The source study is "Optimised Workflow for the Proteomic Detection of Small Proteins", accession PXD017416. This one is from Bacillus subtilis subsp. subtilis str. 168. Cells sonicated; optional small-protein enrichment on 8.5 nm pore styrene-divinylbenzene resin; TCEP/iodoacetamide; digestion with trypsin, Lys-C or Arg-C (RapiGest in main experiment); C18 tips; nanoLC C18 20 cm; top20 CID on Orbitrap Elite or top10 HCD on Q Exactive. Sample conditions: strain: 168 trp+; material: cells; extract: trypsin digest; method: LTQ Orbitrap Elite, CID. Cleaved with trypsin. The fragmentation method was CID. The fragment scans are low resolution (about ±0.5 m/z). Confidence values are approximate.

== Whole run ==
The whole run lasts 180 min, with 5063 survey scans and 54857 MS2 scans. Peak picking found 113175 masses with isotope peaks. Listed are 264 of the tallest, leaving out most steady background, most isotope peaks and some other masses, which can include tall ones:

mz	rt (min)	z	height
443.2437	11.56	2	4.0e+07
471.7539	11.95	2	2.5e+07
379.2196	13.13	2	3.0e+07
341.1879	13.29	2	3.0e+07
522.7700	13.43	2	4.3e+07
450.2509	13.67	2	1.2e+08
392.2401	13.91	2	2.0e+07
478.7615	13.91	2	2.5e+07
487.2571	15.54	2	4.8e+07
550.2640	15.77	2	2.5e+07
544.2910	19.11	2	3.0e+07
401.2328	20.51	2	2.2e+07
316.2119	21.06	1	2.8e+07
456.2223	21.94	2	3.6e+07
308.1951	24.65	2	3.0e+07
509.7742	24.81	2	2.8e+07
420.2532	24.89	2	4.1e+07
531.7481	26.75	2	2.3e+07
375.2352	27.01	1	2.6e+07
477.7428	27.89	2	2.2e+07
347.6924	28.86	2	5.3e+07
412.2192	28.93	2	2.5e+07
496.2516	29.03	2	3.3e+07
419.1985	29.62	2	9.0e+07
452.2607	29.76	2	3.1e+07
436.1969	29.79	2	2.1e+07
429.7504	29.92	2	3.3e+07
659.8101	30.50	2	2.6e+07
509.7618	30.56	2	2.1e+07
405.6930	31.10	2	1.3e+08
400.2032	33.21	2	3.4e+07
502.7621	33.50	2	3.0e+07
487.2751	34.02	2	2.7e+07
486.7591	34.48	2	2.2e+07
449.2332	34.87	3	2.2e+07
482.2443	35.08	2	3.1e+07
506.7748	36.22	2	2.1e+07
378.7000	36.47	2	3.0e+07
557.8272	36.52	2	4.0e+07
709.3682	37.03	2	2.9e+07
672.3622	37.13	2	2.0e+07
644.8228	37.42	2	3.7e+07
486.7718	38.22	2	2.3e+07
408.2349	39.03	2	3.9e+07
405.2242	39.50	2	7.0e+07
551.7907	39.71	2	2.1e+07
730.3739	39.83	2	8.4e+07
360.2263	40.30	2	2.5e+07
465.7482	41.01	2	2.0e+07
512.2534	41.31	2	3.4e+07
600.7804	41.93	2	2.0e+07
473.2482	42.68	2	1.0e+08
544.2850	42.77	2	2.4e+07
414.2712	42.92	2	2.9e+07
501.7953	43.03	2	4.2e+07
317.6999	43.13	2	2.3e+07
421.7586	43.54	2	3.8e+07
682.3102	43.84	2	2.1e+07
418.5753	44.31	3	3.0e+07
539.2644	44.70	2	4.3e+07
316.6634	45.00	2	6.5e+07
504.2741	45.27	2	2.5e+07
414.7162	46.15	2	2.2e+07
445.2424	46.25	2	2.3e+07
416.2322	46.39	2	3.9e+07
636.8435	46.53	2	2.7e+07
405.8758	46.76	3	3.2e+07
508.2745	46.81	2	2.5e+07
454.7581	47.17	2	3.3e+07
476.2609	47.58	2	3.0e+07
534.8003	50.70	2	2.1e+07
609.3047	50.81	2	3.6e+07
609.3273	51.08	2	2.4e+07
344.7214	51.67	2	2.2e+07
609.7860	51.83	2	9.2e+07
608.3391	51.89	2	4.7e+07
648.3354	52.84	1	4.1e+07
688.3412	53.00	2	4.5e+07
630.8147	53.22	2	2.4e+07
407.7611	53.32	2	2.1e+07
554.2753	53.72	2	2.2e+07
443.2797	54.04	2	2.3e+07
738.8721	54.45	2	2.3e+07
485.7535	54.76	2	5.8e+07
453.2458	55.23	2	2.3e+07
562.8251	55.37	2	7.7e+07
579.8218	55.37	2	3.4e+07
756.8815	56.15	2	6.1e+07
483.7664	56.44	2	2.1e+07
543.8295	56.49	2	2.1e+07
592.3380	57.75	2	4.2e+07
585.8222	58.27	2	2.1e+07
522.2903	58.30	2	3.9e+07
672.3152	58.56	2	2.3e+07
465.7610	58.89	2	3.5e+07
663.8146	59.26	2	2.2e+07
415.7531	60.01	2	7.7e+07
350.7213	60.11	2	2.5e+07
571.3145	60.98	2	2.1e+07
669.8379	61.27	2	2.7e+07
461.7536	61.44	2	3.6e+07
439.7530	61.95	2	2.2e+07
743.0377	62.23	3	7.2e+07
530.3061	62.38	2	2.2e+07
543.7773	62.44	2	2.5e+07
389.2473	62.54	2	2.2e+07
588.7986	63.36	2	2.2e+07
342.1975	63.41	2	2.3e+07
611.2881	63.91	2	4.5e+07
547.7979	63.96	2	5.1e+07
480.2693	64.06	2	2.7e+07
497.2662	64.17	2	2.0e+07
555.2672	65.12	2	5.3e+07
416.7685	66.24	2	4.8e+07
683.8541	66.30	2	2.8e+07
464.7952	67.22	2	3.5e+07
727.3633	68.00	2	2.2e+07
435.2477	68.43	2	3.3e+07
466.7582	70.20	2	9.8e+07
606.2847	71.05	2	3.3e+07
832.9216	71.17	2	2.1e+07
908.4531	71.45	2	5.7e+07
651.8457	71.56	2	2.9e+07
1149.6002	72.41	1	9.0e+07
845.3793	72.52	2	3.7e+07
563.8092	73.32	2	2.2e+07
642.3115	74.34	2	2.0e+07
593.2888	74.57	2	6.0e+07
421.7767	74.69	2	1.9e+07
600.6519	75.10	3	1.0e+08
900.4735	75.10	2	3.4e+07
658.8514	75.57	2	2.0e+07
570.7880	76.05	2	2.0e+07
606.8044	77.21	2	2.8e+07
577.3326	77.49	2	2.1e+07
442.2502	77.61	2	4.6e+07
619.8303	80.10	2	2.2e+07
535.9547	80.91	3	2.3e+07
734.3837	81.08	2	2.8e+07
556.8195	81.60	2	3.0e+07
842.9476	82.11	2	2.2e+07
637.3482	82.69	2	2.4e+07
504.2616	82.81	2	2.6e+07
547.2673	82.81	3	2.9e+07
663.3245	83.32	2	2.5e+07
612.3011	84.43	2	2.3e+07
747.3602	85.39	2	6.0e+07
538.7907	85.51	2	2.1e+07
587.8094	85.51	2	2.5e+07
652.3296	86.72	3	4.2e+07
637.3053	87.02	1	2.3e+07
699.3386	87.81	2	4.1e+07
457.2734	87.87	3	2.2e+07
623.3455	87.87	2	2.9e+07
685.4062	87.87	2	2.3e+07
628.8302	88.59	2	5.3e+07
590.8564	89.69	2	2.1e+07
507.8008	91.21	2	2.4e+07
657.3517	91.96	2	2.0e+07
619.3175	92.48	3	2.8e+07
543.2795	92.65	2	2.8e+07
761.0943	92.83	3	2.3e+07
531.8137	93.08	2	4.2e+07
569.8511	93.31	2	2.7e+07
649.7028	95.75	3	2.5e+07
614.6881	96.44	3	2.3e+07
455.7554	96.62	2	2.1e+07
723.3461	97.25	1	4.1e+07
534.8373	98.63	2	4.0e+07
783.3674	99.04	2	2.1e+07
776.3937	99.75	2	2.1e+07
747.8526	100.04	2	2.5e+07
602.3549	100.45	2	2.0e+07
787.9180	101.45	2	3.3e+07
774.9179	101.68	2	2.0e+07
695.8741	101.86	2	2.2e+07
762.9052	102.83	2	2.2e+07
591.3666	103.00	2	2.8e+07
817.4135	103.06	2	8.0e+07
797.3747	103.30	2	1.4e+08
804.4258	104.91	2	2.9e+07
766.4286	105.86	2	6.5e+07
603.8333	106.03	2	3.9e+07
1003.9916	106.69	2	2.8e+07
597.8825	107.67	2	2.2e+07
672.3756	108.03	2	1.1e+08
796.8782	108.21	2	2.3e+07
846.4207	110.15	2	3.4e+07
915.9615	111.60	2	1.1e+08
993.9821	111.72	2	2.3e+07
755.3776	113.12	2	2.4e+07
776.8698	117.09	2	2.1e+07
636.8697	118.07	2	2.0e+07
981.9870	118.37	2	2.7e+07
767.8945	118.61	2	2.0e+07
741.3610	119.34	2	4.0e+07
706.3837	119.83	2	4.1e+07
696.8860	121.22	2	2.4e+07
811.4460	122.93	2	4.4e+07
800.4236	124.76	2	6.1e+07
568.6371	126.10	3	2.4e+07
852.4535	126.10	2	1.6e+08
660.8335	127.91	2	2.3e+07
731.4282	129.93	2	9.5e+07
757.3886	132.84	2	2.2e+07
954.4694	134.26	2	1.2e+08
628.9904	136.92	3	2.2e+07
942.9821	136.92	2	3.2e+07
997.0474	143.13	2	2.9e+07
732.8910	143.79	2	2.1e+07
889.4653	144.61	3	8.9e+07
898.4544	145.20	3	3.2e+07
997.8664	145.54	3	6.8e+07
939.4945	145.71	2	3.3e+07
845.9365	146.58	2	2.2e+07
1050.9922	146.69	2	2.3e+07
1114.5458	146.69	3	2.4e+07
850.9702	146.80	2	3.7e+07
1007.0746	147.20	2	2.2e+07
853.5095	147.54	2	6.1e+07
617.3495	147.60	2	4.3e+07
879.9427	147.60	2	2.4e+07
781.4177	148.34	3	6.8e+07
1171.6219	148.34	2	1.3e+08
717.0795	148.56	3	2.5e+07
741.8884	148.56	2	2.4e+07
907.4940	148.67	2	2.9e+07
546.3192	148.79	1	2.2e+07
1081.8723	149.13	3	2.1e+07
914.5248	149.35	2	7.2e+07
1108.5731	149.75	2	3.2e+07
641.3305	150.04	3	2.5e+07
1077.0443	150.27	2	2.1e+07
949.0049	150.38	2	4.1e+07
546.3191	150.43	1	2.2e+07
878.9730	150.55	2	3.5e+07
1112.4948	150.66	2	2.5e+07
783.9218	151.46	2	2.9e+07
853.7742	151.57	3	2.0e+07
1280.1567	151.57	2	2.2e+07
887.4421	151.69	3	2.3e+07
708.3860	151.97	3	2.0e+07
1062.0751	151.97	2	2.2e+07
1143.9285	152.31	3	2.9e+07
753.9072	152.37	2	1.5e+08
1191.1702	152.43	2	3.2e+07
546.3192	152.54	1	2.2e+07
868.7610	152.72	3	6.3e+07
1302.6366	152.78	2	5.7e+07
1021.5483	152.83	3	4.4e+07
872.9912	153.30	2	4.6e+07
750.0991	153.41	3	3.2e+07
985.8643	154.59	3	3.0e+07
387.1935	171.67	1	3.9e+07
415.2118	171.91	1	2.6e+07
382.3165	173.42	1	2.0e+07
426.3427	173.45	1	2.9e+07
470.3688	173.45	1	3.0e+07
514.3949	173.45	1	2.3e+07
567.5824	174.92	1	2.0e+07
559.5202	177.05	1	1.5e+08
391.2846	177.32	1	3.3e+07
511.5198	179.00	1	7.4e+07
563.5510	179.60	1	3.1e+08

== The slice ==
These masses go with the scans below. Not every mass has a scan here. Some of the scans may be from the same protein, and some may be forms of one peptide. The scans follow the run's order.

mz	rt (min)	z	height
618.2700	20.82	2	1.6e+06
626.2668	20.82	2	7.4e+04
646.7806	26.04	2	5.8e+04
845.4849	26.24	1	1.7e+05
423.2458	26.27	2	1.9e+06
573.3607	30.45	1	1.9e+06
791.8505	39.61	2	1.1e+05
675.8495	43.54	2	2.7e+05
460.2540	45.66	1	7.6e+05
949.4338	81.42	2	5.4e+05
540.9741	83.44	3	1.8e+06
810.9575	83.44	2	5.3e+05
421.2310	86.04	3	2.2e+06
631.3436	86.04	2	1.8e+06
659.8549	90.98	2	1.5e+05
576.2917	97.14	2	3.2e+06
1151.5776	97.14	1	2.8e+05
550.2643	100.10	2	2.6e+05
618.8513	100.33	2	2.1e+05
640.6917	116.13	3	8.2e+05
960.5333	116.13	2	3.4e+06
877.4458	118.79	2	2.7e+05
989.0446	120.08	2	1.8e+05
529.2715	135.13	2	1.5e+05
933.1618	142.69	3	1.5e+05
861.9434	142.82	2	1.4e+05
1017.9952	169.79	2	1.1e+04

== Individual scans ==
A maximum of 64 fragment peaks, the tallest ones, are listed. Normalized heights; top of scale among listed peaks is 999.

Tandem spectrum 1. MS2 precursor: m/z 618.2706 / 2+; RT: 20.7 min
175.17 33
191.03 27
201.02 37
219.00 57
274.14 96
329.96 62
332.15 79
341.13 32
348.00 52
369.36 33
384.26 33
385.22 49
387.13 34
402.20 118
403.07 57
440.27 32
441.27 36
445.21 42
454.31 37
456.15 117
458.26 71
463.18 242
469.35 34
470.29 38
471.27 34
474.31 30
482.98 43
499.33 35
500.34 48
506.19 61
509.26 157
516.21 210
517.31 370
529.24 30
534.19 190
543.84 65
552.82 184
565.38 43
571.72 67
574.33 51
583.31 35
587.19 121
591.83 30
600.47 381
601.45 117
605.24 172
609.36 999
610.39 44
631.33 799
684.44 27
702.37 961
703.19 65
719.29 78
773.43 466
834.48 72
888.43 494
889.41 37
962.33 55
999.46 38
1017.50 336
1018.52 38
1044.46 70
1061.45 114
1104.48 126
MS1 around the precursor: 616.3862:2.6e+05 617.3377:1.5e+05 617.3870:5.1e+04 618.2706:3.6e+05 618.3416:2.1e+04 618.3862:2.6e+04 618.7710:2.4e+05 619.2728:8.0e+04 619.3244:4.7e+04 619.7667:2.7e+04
Marked peaks:
175.17 y1 +R
274.14 y2 +V
402.20 y3 +Q
517.31 y4 +D
631.33 y5 +N
702.37 y6 +A
773.43 y7 +A
888.43 y8 +D
1017.50 y9 +E
509.26 y9^2+
1104.48 y10 +S
552.82 y10^2+
219.00 b2 +MS
348.00 b3 +E
463.18 b4 +D
534.19 b5 +A
605.24 b6 +A
719.29 b7 +N
962.33 b9 +DQ
1061.45 b10 +V
384.26 y3-H2O
385.22 y3-NH3
499.33 y4-H2O
684.44 y6-H2O
999.46 y9-H2O
201.02 b2-H2O
445.21 b4-H2O
516.21 b5-H2O
587.19 b6-H2O
1044.46 b10-NH3
191.03 a2
506.19 a5
609.36 precursor-H2O^2+
703.19 y6 13C
889.41 y8 13C
1018.52 y9 13C
Candidate: MSEDAANDQVR
Probability correct: 99%
Source protein: Orotidine 5'-phosphate decarboxylase (pyrF, P25971)

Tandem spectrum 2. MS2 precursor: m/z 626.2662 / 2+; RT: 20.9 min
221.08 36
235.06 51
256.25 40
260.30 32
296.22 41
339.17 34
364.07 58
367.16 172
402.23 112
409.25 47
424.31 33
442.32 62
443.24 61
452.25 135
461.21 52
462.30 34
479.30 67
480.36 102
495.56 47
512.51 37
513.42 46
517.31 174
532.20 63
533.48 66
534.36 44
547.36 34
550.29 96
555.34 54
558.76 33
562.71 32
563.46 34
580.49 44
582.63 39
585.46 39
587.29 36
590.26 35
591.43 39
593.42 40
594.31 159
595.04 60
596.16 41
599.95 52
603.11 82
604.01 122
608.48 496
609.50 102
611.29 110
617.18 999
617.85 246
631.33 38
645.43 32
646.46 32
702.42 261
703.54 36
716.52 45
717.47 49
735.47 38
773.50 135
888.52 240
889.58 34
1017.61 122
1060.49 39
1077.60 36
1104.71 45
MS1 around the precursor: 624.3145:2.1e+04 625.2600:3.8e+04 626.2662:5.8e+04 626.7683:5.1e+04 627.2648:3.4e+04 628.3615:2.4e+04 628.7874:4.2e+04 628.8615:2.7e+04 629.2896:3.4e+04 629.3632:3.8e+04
Relative to scan 1, the neutral mass is about 15.99 Da heavier. Shared peaks include that scan's y3, y4, y5, y6, y7, y8, y9 and y10. Moved by the same mass: scan 1's b2 to 235.06, b3 to 364.07, b4 to 479.30, b5 to 550.29, b7 to 735.47.
Marked peaks:
402.23 y3 +QVR
517.31 y4 +D
631.33 y5 +N
702.42 y6 +A
773.50 y7 +A
888.52 y8 +D
1017.61 y9 +E
1104.71 y10 +S
235.06 b2 +M(ox)S
364.07 b3 +E
479.30 b4 +D
550.29 b5 +A
735.47 b7 +AN
1077.60 b10 +DQV
256.25 y2-H2O
461.21 b4-H2O
532.20 b5-H2O
603.11 b6-H2O
717.47 b7-H2O
1060.49 b10-NH3
617.18 precursor-H2O^2+
703.54 y6 13C
889.58 y8 13C
Candidate: M(ox)SEDAANDQVR
Probability correct: 99%
Source protein: Orotidine 5'-phosphate decarboxylase (pyrF, P25971)

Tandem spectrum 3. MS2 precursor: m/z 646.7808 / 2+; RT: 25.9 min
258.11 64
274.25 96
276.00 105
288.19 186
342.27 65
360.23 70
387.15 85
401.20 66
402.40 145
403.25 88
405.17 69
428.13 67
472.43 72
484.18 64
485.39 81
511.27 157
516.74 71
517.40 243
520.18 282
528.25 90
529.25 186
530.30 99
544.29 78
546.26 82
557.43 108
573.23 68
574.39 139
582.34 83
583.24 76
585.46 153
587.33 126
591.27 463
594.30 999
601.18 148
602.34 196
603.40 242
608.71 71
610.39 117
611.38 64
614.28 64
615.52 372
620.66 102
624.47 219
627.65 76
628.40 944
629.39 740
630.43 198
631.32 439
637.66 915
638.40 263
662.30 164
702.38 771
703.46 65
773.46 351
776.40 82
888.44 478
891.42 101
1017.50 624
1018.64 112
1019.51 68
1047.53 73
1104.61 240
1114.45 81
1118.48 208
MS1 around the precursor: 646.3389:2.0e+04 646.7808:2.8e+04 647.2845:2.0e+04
Relative to scan 1, this peptide measures about 57.02 Da heavier. Shared peaks include that scan's y3, y4, y5, y6, y7, y8, y9 and y10. Shifted by that mass: that scan's b2 to 276.00, b3 to 405.17, b4 to 520.18, b5 to 591.27, b6 to 662.30.
Marked peaks:
274.25 y2 +VR
402.40 y3 +Q
517.40 y4 +D
631.32 y5 +N
702.38 y6 +A
773.46 y7 +A
888.44 y8 +D
1017.50 y9 +E
1104.61 y10 +S
276.00 b2 +(cam)-MS
405.17 b3 +E
520.18 b4 +D
591.27 b5 +A
662.30 b6 +A
776.40 b7 +N
891.42 b8 +D
1118.48 b10 +QV
614.28 y5-NH3
258.11 b2-H2O
387.15 b3-H2O
573.23 b5-H2O
637.66 precursor-H2O^2+
703.46 y6 13C
1018.64 y9 13C
Candidate: (cam)-MSEDAANDQVR
Probability correct: 85%
Competing matches: M(cam)SEDAANDQVR (confidence 5%)
The site of the modification is ambiguous.
Source protein: Orotidine 5'-phosphate decarboxylase (pyrF, P25971)

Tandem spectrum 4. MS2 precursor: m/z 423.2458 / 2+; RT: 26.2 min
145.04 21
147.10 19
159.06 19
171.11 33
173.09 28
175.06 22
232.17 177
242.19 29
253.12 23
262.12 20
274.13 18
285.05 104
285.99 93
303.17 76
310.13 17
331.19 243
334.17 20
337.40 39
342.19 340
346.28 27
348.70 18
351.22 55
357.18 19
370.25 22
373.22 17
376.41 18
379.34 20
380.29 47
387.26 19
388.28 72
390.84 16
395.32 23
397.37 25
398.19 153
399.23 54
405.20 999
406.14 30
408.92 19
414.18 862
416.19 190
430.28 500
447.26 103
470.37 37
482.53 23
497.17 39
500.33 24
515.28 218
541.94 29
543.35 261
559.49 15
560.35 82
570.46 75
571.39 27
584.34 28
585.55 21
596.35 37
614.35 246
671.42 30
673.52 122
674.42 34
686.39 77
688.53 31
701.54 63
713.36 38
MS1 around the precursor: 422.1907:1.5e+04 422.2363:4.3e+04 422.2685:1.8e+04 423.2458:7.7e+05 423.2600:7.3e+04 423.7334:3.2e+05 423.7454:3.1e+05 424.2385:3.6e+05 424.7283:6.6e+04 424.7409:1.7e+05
Marked peaks:
175.06 y1 +R
331.19 y3 +VG
430.28 y4 +V
543.35 y5 +I
351.22 y7^2+ +SA
145.04 b2 +GS
303.17 b4 +SA
416.19 b5 +I
515.28 b6 +V
671.42 b8 +VG
342.19 y7-H2O^2+
285.05 b4-H2O
398.19 b5-H2O
497.17 b6-H2O
232.17 y2 or b3
614.35 y6 or b7
414.18 precursor-H2O^2+
399.23 b5-H2O 13C
Candidate: GSSAIVVGR
Probability correct: 99%
Source protein: Orotidine 5'-phosphate decarboxylase (pyrF, P25971)

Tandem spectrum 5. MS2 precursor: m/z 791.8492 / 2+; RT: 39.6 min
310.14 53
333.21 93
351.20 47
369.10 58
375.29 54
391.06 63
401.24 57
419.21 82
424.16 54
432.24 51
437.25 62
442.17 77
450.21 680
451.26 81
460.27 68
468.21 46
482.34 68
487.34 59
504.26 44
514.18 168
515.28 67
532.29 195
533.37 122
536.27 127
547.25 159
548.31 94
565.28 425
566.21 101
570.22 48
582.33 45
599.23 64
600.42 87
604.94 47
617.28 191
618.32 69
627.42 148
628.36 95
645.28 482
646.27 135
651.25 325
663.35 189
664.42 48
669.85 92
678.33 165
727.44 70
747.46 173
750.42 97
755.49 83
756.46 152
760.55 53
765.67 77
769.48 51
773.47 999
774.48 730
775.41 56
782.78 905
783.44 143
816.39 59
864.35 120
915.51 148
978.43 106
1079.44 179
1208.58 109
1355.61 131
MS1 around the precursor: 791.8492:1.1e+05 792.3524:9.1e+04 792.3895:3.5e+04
Marked peaks:
536.27 y4
651.25 y5 +D
750.42 y6 +V
864.35 y7 +N
978.43 y8 +N
1079.44 y9 +T
1208.58 y10 +E
604.94 y10^2+
1355.61 y11 +F
678.33 y11^2+
375.29 b3 +QVF
504.26 b4 +E
487.34 b4-NH3
816.39 b7-NH3
915.51 b8-NH3
782.78 precursor-H2O^2+
Candidate: QVFETNNVDNC(cam)SR
Probability correct: 99%
Source protein: Putative formate dehydrogenase YrhE (yrhE, Q795Y4)

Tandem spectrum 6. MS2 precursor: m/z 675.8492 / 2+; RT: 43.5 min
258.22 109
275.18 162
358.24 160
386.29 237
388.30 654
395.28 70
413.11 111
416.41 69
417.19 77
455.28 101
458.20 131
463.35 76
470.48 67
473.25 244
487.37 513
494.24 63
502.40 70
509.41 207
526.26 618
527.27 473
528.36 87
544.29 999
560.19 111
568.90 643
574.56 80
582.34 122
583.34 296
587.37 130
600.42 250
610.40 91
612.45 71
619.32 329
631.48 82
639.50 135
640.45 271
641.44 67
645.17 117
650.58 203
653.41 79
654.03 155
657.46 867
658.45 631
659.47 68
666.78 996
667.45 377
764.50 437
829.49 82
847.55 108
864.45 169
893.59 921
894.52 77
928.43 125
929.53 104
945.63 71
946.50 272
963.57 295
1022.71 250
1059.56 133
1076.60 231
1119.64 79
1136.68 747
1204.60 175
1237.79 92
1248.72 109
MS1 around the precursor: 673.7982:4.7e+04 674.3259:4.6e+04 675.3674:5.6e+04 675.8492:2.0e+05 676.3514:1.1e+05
Marked peaks:
275.18 y2 +QK
388.30 y3 +I
487.37 y4 +V
650.58 y5 +Y
764.50 y6 +N
893.59 y7 +E
1022.71 y8 +E
1136.68 y9 +N
568.90 y9^2+
1237.79 y10 +T
619.32 y10^2+
458.20 b4
587.37 b5 +E
864.45 b7 +NY
963.57 b8 +V
1076.60 b9 +I
1204.60 b10 +Q
258.22 y2-NH3
470.48 y4-NH3
1119.64 y9-NH3
945.63 b8-H2O
946.50 b8-NH3
1059.56 b9-NH3
666.78 precursor-H2O^2+
894.52 y7 13C
Candidate: ITNEENYVIQK
Probability correct: 99%
Source protein: Putative formate dehydrogenase YrhE (yrhE, Q795Y4)

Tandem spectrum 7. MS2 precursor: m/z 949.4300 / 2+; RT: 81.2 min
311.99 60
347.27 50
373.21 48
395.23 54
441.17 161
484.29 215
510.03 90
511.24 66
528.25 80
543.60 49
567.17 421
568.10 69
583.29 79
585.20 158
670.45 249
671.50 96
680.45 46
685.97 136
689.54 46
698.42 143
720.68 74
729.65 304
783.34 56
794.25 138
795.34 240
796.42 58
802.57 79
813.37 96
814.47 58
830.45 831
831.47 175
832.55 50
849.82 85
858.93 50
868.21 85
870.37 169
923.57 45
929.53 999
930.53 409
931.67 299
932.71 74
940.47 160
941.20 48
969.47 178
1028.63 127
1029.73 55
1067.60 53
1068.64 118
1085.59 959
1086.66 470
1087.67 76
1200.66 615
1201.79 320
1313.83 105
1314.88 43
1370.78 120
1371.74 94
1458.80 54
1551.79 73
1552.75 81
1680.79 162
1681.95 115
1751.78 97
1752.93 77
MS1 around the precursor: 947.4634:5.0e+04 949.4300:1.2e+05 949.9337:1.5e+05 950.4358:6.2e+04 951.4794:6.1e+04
Marked peaks:
347.27 y3 +EAK
484.29 y4 +H
583.29 y5 +V
670.45 y6 +S
830.45 y7 +C(cam)
929.53 y8 +V
1028.63 y9 +V
1085.59 y10 +G
543.60 y10^2+
1200.66 y11 +D
1313.83 y12 +L
1370.78 y13 +G
685.97 y13^2+
729.65 y14^2+ +S
794.25 y15^2+ +E
441.17 b4
528.25 b5 +S
585.20 b6 +G
698.42 b7 +L
813.37 b8 +D
870.37 b9 +G
969.47 b10 +V
1068.64 b11 +V
1551.79 b15
1680.79 b16 +E
1751.78 b17 +A
1067.60 y10-H2O
567.17 b6-H2O
680.45 b7-H2O
795.34 b8-H2O
940.47 precursor-H2O^2+
568.10 b6-H2O 13C
671.50 y6 13C
814.47 b8 13C
831.47 y7 13C
930.53 y8 13C
1029.73 y9 13C
1086.66 y10 13C
1201.79 y11 13C
1314.88 y12 13C
1371.74 y13 13C
1552.75 b15 13C
1681.95 b16 13C
1752.93 b17 13C
Candidate: (pyro)-QAEESGLDGVVC(cam)SVHEAK
Probability correct: 99%
Source protein: Orotidine 5'-phosphate decarboxylase (pyrF, P25971)

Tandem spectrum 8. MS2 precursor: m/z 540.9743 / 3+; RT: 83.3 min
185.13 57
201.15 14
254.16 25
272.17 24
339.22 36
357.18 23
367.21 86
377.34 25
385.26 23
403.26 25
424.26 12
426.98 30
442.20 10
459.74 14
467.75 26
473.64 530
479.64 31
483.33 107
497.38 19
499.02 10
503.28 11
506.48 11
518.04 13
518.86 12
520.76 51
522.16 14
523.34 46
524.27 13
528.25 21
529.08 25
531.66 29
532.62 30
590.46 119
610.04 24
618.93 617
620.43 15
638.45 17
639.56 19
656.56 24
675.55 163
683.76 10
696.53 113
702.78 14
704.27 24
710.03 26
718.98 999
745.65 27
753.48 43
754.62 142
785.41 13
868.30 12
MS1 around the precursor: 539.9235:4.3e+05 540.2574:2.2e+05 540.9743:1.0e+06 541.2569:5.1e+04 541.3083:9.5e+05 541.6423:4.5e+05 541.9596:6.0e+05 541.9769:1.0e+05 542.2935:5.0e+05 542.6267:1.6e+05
Marked peaks:
403.26 y5
753.48 y8 +NVH
377.34 y8^2+
426.98 y9^2+ +V
483.33 y10^2+ +L
590.46 y12^2+ +VD
618.93 y13^2+ +G
675.55 y14^2+ +L
718.98 y15^2+ +S
754.62 y16^2+ +A
185.13 b2 +LA
272.17 b3 +S
656.56 b7
254.16 b3-H2O
367.21 b4-H2O
Candidate: LASLGVDLVNVHAAGGK
Probability correct: 99%
Source protein: Orotidine 5'-phosphate decarboxylase (pyrF, P25971)

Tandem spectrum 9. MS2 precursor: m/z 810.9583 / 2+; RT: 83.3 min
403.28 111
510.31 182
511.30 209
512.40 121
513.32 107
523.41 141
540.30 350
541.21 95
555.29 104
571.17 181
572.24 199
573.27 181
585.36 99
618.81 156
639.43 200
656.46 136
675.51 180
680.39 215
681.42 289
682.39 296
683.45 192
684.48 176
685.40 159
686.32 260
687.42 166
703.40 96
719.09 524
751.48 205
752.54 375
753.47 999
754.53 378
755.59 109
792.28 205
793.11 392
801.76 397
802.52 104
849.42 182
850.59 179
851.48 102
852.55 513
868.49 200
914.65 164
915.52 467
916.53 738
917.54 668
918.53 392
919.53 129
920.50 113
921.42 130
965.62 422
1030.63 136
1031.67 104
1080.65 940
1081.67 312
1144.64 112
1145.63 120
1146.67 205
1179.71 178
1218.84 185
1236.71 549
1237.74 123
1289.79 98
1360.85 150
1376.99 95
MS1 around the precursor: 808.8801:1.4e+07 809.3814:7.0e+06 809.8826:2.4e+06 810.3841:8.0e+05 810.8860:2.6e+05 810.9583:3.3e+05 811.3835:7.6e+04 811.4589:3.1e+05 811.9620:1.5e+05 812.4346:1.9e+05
Same neutral mass as scan 8, at another charge and at about the same time. Recurring here: that scan's b7, y5, y8, y14^2+ and y15^2+.
Marked peaks:
403.28 y5
540.30 y6 +H
639.43 y7 +V
753.47 y8 +N
852.55 y9 +V
965.62 y10 +L
1080.65 y11 +D
1179.71 y12 +V
1236.71 y13 +G
675.51 y14^2+ +L
719.09 y15^2+ +S
656.46 b7
868.49 b9 +LV
1218.84 b12 +NVH
1289.79 b13 +A
1360.85 b14 +A
523.41 b6-H2O
751.48 b8-H2O
801.76 precursor-H2O^2+
541.21 y6 13C
754.53 y8 13C
1237.74 y13 13C
Candidate: LASLGVDLVNVHAAGGK
Probability correct: 99%
Source protein: Orotidine 5'-phosphate decarboxylase (pyrF, P25971)

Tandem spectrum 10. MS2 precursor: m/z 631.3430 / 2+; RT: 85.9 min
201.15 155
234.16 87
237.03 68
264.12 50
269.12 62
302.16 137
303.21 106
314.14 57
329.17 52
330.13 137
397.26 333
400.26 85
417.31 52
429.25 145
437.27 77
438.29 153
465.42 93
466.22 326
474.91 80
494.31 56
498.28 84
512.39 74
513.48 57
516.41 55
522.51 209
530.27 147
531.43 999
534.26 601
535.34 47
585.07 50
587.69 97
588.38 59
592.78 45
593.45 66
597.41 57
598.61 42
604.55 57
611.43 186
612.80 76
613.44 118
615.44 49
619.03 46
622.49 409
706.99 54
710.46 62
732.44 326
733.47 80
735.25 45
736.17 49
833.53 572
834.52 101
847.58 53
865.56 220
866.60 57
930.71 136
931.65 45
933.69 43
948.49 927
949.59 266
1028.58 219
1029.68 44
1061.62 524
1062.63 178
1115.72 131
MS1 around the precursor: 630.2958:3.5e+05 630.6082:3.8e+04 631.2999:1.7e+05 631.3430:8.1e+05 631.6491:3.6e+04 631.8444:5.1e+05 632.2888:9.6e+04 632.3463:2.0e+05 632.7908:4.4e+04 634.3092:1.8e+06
Marked peaks:
234.16 y2 +SK
397.26 y3 +Y
534.26 y4 +H
732.44 y6 +VV
833.53 y7 +T
417.31 y7^2+
948.49 y8 +D
474.91 y8^2+
1061.62 y9 +I
531.43 y9^2+
201.15 b2 +SL
314.14 b3 +I
429.25 b4 +D
530.27 b5 +T
865.56 b8 +VVH
1028.58 b9 +Y
1115.72 b10 +S
615.44 y5-H2O
522.51 y9-H2O^2+
512.39 b5-H2O
611.43 b6-H2O
710.46 b7-H2O
847.58 b8-H2O
622.49 precursor-H2O^2+
535.34 y4 13C
733.47 y6 13C
834.52 y7 13C
866.60 b8 13C
949.59 y8 13C
1029.68 b9 13C
1062.63 y9 13C
Candidate: SLIDTVVHYSK
Probability correct: 99%
Source protein: Orotidine 5'-phosphate decarboxylase (pyrF, P25971)

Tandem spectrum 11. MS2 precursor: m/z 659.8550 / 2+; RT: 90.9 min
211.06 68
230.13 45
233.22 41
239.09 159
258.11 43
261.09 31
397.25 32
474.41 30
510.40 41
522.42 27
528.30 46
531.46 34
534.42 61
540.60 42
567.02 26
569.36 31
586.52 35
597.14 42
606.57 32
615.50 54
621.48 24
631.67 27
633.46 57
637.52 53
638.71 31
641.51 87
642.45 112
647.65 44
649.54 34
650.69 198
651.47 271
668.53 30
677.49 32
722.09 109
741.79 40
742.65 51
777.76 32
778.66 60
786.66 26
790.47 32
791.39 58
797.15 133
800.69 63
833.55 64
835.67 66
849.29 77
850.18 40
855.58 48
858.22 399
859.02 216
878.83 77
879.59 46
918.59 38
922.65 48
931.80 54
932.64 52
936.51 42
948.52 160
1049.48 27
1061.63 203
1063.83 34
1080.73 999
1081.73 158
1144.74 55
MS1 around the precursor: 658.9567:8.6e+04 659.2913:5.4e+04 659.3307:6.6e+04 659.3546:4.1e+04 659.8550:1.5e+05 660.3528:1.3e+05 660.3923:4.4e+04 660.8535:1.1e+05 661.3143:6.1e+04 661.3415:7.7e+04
Compared with scan 10, the neutral mass is about 57.02 Da heavier. Shared peaks include that scan's y3, y4, y7, y8, y9 and y9^2+. Shifted by that mass: that scan's b8 to 922.65.
Marked peaks:
397.25 y3 +YSK
534.42 y4 +H
633.46 y5 +V
833.55 y7 +TV
948.52 y8 +D
1061.63 y9 +I
531.46 y9^2+
922.65 b8
615.50 y5-H2O
569.36 b5-H2O
668.53 b6-H2O
230.13 a2
650.69 precursor-H2O^2+
Candidate: (cam)-SLIDTVVHYSK
Probability correct: 60%
Source protein: Orotidine 5'-phosphate decarboxylase (pyrF, P25971), if the peptide is right

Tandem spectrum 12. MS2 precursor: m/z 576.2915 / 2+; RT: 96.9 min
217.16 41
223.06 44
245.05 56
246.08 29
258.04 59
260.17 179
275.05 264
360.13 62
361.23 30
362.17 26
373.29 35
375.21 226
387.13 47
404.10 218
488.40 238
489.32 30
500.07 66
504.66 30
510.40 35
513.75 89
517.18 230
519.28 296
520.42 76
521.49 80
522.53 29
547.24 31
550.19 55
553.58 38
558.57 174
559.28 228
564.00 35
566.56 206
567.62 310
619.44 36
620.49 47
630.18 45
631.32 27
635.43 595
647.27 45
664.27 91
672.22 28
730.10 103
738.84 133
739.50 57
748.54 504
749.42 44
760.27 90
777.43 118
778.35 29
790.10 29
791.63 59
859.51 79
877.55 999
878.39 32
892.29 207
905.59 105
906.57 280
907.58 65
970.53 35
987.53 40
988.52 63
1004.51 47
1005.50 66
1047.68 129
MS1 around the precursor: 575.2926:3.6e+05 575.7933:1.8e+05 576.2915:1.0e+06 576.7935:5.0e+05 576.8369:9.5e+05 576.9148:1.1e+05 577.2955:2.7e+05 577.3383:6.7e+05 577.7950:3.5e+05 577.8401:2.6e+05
Marked peaks:
260.17 y2 +LK
375.21 y3 +D
488.40 y4 +L
635.43 y5 +F
748.54 y6 +L
877.55 y7 +E
519.28 y8^2+ +C(cam)
275.05 b2 +NC(cam)
404.10 b3 +E
517.18 b4 +L
664.27 b5 +F
777.43 b6 +L
892.29 b7 +D
1005.50 b8 +L
859.51 y7-H2O
258.04 b2-NH3
387.13 b3-NH3
500.07 b4-NH3
647.27 b5-NH3
760.27 b6-NH3
987.53 b8-H2O
988.52 b8-NH3
567.62 precursor-H2O^2+
489.32 y4 13C
778.35 b6 13C
878.39 y7 13C
Candidate: NC(cam)ELFLDLK
Probability correct: 99%
Source protein: Orotidine 5'-phosphate decarboxylase (pyrF, P25971)

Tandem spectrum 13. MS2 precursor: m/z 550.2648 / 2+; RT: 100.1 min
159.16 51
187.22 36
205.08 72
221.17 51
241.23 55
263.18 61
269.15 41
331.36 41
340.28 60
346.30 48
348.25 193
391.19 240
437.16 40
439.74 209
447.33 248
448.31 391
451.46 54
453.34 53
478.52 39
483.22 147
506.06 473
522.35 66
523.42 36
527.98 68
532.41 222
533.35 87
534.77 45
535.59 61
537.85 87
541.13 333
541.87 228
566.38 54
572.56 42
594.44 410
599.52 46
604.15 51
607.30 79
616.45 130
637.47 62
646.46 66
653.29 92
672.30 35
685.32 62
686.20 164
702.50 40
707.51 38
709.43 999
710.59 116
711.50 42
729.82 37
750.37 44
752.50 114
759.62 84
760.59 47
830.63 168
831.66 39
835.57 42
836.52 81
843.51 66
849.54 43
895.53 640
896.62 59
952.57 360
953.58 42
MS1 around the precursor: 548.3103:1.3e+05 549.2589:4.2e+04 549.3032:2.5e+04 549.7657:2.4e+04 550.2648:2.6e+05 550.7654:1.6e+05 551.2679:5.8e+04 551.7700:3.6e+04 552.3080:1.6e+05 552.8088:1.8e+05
Marked peaks:
348.25 y3 +NSK
447.33 y4 +V
594.44 y5 +F
709.43 y6 +D
895.53 y7 +W
448.31 y7^2+
952.57 y8 +G
205.08 b2 +FG
391.19 b3 +W
653.29 b5 +DF
752.50 b6 +V
187.22 b2-H2O
541.13 precursor-H2O^2+
159.16 imm. W
710.59 y6 13C
896.62 y7 13C
Candidate: FGWDFVNSK
Probability correct: 99%
Source protein: Putative formate dehydrogenase YrhE (yrhE, Q795Y4)

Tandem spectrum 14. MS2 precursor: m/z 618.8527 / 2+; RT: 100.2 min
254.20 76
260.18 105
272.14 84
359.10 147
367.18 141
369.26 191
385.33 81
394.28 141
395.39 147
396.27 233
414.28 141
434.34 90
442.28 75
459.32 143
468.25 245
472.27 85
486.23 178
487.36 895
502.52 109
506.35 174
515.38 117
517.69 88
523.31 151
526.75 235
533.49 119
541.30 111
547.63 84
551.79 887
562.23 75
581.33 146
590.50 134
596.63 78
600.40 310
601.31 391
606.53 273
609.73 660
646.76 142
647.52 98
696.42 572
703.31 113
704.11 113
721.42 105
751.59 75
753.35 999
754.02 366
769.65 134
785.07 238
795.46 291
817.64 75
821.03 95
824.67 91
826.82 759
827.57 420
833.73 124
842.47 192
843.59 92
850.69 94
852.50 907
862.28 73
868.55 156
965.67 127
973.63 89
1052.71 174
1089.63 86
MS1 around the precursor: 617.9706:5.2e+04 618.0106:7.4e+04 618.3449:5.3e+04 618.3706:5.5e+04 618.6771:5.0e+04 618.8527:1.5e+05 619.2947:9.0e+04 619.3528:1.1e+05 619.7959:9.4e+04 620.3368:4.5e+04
Compared with scan 8, the neutral mass is about 384.21 Da lighter. The peaks in common include scan 8's b3. Shifted by that mass, divided by the ion's charge: that scan's y8 to 369.26 (y3 here), y16^2+ to 562.23 (y11^2+ here).
Marked peaks:
369.26 y3 +NVH
468.25 y4 +V
581.33 y5 +L
696.42 y6 +D
795.46 y7 +V
852.50 y8 +G
965.67 y9 +L
1052.71 y10 +S
562.23 y11^2+ +A
272.14 b3 +LAS
385.33 b4 +L
442.28 b5 +G
541.30 b6 +V
868.55 b9 +DLV
254.20 b3-H2O
367.18 b4-H2O
523.31 b6-H2O
751.59 b8-H2O
414.28 a5
609.73 precursor-H2O^2+
Candidate: LASLGVDLVNVH
Probability correct: 99%
Source protein: Orotidine 5'-phosphate decarboxylase (pyrF, P25971)

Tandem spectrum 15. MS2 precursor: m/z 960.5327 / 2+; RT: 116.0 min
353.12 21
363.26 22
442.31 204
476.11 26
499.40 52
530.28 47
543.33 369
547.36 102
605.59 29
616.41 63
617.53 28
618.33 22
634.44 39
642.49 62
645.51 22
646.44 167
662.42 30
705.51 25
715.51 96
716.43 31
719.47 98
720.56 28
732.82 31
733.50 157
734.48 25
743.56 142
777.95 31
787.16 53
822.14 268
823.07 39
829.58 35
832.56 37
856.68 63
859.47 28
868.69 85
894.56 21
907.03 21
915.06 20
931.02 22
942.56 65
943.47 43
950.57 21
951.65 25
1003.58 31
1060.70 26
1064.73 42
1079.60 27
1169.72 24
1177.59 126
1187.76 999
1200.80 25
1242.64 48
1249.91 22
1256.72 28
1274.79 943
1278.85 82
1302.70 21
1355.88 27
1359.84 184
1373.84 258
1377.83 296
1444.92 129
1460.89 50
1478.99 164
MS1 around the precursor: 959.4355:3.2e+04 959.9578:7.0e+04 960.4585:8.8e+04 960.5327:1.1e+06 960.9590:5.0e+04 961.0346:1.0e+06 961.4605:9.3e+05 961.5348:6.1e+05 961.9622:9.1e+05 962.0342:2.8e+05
Marked peaks:
442.31 y4
543.33 y5 +T
642.49 y6 +V
743.56 y7 +T
856.68 y8 +L
1003.58 y9 +F
1187.76 y11 +PS
1274.79 y12 +S
1373.84 y13 +V
1444.92 y14 +A
787.16 y15^2+ +Q
868.69 y16^2+ +Y
547.36 b5
646.44 b6 +V
733.50 b7 +S
1064.73 b10 +PSF
1177.59 b11 +L
1278.85 b12 +T
1377.83 b13 +V
1478.99 b14 +T
1169.72 y11-H2O
1256.72 y12-H2O
1355.88 y13-H2O
530.28 b5-NH3
715.51 b7-H2O
1359.84 b13-H2O
1460.89 b14-H2O
705.51 a7
951.65 precursor-H2O^2+
734.48 b7 13C
Candidate: AIYQAVSPSFLTVTPGIR
Probability correct: 99%
Source protein: Orotidine 5'-phosphate decarboxylase (pyrF, P25971)

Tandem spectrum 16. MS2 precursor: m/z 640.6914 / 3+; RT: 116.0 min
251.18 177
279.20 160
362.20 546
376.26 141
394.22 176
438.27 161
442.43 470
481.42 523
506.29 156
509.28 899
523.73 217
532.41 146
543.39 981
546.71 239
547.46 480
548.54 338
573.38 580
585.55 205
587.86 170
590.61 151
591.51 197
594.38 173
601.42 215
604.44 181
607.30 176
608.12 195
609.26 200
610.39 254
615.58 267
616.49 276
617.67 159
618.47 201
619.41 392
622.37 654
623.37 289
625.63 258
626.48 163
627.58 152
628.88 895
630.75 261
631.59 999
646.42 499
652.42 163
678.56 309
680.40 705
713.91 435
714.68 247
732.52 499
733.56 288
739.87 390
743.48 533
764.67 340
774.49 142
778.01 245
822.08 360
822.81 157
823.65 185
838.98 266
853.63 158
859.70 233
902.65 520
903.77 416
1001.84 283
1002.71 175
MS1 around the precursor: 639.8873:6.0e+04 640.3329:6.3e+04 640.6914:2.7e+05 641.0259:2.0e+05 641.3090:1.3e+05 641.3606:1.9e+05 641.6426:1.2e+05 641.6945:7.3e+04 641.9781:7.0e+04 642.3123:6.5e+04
The same neutral mass as scan 15, in a different charge state and at about the same time. The peaks in common include that scan's b5, b6, y4, y5 and y7.
Marked peaks:
442.43 y4
543.39 y5 +T
743.48 y7 +TV
594.38 y11^2+
547.46 b5
646.42 b6 +V
739.87 b14^2+
Candidate: AIYQAVSPSFLTVTPGIR
Probability correct: 90%
Source protein: Orotidine 5'-phosphate decarboxylase (pyrF, P25971)

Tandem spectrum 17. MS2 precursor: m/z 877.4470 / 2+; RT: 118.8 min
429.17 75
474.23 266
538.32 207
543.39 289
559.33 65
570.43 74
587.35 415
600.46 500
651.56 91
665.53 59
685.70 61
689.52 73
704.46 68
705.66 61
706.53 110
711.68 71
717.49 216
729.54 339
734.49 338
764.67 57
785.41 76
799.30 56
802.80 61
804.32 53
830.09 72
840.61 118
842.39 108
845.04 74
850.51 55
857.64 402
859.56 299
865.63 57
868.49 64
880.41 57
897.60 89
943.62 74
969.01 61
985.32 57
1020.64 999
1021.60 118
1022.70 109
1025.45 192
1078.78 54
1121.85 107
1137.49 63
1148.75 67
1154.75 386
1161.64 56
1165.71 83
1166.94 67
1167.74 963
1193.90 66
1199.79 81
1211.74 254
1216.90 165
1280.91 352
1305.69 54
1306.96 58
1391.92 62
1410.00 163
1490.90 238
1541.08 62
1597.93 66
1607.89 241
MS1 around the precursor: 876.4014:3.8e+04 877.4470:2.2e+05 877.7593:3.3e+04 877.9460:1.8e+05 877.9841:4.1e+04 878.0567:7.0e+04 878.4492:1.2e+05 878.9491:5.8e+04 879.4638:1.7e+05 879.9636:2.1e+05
Marked peaks:
543.39 y5
600.46 y6 +G
729.54 y7 +E
857.64 y8 +Q
1020.64 y9 +Y
1167.74 y10 +F
1280.91 y11 +L
1410.00 y12 +E
1541.08 y13 +M
1597.93 y14 +G
474.23 b4
587.35 b5 +L
734.49 b6 +F
897.60 b7 +Y
1025.45 b8 +Q
1154.75 b9 +E
1211.74 b10 +G
1607.89 b14
711.68 y7-H2O
840.61 y8-NH3
1391.92 y12-H2O
717.49 b6-NH3
1137.49 b9-NH3
1490.90 b13-H2O
559.33 a5
706.53 a6
868.49 precursor-H2O^2+
1021.60 y9 13C
Candidate: (cam)-VGMELFYQEGPSIVK
Probability correct: 80%
Source protein: Orotidine 5'-phosphate decarboxylase (pyrF, P25971), if the peptide is right

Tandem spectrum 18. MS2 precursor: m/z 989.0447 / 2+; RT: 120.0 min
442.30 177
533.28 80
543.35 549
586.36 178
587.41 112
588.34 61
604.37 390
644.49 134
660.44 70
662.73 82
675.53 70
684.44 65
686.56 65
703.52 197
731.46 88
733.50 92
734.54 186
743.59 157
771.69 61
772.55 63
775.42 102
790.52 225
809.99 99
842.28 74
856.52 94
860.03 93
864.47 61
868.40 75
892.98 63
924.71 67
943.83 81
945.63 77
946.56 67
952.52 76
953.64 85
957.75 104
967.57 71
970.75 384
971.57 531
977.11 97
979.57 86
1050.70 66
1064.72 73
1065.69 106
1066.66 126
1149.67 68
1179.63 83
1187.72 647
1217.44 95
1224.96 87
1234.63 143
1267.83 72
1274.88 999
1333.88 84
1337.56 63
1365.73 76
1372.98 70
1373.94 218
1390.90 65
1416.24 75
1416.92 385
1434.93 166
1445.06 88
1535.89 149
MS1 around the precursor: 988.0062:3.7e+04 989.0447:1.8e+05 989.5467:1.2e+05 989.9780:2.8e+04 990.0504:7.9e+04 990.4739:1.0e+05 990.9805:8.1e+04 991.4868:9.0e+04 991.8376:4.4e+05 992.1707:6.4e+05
Compared with scan 16, this peptide measures about 57.02 Da heavier. The peaks in common include that scan's y4, y5 and y7. Shifted by that mass: that scan's b5 to 604.37, b6 to 703.52.
Marked peaks:
442.30 y4
543.35 y5 +T
743.59 y7 +TV
856.52 y8 +L
1187.72 y11 +PSF
1274.88 y12 +S
1373.94 y13 +V
1445.06 y14 +A
533.28 b4
604.37 b5 +A
703.52 b6 +V
790.52 b7 +S
1234.63 b11
1434.93 b13 +TV
1535.89 b14 +T
586.36 b5-H2O
686.56 b6-NH3
772.55 b7-H2O
1416.92 b13-H2O
675.53 a6
Candidate: (cam)-AIYQAVSPSFLTVTPGIR
Probability correct: 60%
Source protein: Orotidine 5'-phosphate decarboxylase (pyrF, P25971), if the peptide is right

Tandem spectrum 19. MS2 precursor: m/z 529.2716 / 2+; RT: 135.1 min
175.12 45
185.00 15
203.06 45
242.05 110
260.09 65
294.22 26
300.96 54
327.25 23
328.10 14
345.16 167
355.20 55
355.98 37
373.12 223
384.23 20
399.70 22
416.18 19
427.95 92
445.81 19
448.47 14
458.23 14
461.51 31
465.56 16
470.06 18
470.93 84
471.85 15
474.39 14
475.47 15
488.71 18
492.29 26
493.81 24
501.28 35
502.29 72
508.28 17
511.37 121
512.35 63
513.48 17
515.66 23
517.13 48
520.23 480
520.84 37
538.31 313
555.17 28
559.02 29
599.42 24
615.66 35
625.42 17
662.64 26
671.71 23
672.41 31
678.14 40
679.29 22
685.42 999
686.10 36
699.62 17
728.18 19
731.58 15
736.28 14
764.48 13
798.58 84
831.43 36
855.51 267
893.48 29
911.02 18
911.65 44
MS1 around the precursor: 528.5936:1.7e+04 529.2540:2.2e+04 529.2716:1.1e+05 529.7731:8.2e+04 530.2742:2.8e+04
Marked peaks:
294.22 y2 +FK
538.31 y4 +PF
685.42 y5 +F
798.58 y6 +L
399.70 y6^2+
855.51 y7 +G
203.06 b2 +DS
260.09 b3 +G
373.12 b4 +L
242.05 b3-H2O
355.20 b4-H2O
502.29 b5-H2O
599.42 b6-H2O
893.48 b8-H2O
175.12 a2
345.16 a4
492.29 a5
Candidate: DSGLFPFFK
Probability correct: 99%
Source protein: Putative HAD-hydrolase YfnB (yfnB, O06480)

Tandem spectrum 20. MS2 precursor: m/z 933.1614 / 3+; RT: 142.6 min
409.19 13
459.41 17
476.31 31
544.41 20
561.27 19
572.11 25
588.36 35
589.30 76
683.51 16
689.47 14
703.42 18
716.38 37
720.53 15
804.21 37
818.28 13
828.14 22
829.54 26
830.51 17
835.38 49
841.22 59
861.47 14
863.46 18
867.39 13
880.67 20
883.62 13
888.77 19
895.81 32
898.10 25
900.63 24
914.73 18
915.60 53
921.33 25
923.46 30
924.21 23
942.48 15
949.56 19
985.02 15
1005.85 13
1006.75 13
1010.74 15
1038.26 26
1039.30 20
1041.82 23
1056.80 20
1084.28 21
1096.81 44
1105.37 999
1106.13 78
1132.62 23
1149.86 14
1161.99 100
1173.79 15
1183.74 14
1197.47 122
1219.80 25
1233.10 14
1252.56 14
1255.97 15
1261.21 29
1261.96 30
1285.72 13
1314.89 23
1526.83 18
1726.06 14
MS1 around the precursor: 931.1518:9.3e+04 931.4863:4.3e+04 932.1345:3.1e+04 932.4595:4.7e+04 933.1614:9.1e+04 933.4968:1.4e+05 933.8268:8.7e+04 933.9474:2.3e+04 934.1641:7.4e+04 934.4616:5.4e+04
Marked peaks:
588.36 y5
716.38 y6 +Q
829.54 y7 +I
1314.89 y10 +WWI
1526.83 y12 +PD
828.14 y13^2+ +K
1105.37 y19^2+
1161.99 y20^2+ +L
1197.47 y21^2+ +A
1261.21 y22^2+ +Q
841.22 y22^3+
476.31 b4
589.30 b5 +L
900.63 b8 +PTL
1041.82 b18^2+
1219.80 b21^2+ +QEV
830.51 y7 13C
Candidate: LYQALPTLGDAKPDWWIIQEVANR
Probability correct: 99%
Source protein: Putative formate dehydrogenase YrhE (yrhE, Q795Y4)

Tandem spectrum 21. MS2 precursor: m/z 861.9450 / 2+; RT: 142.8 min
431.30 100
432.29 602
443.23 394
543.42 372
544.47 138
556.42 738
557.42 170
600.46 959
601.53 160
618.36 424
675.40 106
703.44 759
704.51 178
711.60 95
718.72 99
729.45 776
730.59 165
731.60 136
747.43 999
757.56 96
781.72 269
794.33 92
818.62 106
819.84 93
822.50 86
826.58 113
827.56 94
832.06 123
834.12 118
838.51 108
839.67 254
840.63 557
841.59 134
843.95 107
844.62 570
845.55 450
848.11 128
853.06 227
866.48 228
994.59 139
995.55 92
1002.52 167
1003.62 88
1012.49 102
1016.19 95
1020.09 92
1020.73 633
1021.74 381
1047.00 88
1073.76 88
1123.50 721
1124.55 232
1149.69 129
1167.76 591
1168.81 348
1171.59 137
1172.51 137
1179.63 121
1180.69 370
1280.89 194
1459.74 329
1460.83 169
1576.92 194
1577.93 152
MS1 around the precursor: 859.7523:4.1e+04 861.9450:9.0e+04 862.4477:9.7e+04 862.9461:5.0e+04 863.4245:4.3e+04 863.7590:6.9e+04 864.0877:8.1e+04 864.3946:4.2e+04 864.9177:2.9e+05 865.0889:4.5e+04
Marked peaks:
543.42 y5
600.46 y6 +G
729.45 y7 +E
1020.73 y9 +YQ
1167.76 y10 +F
1280.89 y11 +L
443.23 b4
556.42 b5 +L
703.44 b6 +F
866.48 b7 +Y
994.59 b8 +Q
1123.50 b9 +E
1180.69 b10 +G
1576.92 b14
1002.52 y9-H2O
1149.69 y10-H2O
1459.74 b13-H2O
675.40 a6
853.06 precursor-H2O^2+
544.47 y5 13C
557.42 b5 13C
601.53 y6 13C
704.51 b6 13C
730.59 y7 13C
995.55 b8 13C
1003.62 y9-H2O 13C
1021.74 y9 13C
1124.55 b9 13C
1168.81 y10 13C
1460.83 b13-H2O 13C
1577.93 b14 13C
Candidate: (+26)-VGMELFYQEGPSIVK
Probability correct: 90%
Source protein: Orotidine 5'-phosphate decarboxylase (pyrF, P25971)

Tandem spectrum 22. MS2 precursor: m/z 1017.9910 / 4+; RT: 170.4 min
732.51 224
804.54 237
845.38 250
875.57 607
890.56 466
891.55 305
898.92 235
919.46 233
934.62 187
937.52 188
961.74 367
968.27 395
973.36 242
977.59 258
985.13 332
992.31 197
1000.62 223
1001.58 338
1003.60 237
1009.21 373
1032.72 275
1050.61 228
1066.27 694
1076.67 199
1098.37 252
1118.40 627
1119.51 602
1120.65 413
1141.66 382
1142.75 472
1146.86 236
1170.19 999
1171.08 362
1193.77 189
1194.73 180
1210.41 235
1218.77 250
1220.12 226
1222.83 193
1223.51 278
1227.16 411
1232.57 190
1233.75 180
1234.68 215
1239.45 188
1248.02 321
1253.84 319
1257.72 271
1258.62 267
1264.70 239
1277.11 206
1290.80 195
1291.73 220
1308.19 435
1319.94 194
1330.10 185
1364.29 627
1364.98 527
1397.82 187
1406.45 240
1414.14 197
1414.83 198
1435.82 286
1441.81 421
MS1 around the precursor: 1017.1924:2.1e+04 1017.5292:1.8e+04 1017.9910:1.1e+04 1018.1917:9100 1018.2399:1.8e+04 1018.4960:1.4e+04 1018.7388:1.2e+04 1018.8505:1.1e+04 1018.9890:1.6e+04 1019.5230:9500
Marked peaks: -
Candidate: no confident match

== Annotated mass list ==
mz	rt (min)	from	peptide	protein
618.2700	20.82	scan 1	MSEDAANDQVR	pyrF
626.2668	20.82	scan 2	M(ox)SEDAANDQVR	pyrF
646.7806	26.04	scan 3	(cam)-MSEDAANDQVR (site uncertain)	pyrF
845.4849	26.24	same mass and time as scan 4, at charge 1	GSSAIVVGR	pyrF
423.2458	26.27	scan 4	GSSAIVVGR	pyrF
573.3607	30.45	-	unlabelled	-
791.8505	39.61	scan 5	QVFETNNVDNC(cam)SR	yrhE
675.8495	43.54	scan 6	ITNEENYVIQK	yrhE
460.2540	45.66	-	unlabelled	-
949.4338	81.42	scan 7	(pyro)-QAEESGLDGVVC(cam)SVHEAK	pyrF
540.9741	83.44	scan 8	LASLGVDLVNVHAAGGK	pyrF
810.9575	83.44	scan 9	LASLGVDLVNVHAAGGK	pyrF
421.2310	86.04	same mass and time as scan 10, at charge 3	SLIDTVVHYSK	pyrF
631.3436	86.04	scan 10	SLIDTVVHYSK	pyrF
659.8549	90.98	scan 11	(cam)-SLIDTVVHYSK (uncertain)	pyrF, if the peptide is right
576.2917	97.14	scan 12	NC(cam)ELFLDLK	pyrF
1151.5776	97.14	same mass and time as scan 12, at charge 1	NC(cam)ELFLDLK	pyrF
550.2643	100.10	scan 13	FGWDFVNSK	yrhE
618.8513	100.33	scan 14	LASLGVDLVNVH	pyrF
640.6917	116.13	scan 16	AIYQAVSPSFLTVTPGIR	pyrF
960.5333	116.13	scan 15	AIYQAVSPSFLTVTPGIR	pyrF
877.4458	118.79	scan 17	(cam)-VGMELFYQEGPSIVK (uncertain)	pyrF, if the peptide is right
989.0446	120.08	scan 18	(cam)-AIYQAVSPSFLTVTPGIR (uncertain)	pyrF, if the peptide is right
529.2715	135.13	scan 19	DSGLFPFFK	yfnB
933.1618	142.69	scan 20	LYQALPTLGDAKPDWWIIQEVANR	yrhE
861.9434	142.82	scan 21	(+26)-VGMELFYQEGPSIVK	pyrF
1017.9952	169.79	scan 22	unlabelled	-

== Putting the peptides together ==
- Scans 1, 2, 3, 4, 7, 8, 9, 10, 12, 14, 15, 16 and 21: 9 peptides of Orotidine 5'-phosphate decarboxylase (pyrF, P25971). These scans cover residues 34-48, 54-62, 77-93, 139-196 and 207-215 of its 239 residues. Scans 11, 17 and 18 may belong here too.
- Scans 5, 6, 13 and 20: 4 peptides of Putative formate dehydrogenase YrhE (yrhE, Q795Y4). These scans cover residues 310-318, 368-378, 382-394 and 721-744 of its 980 residues.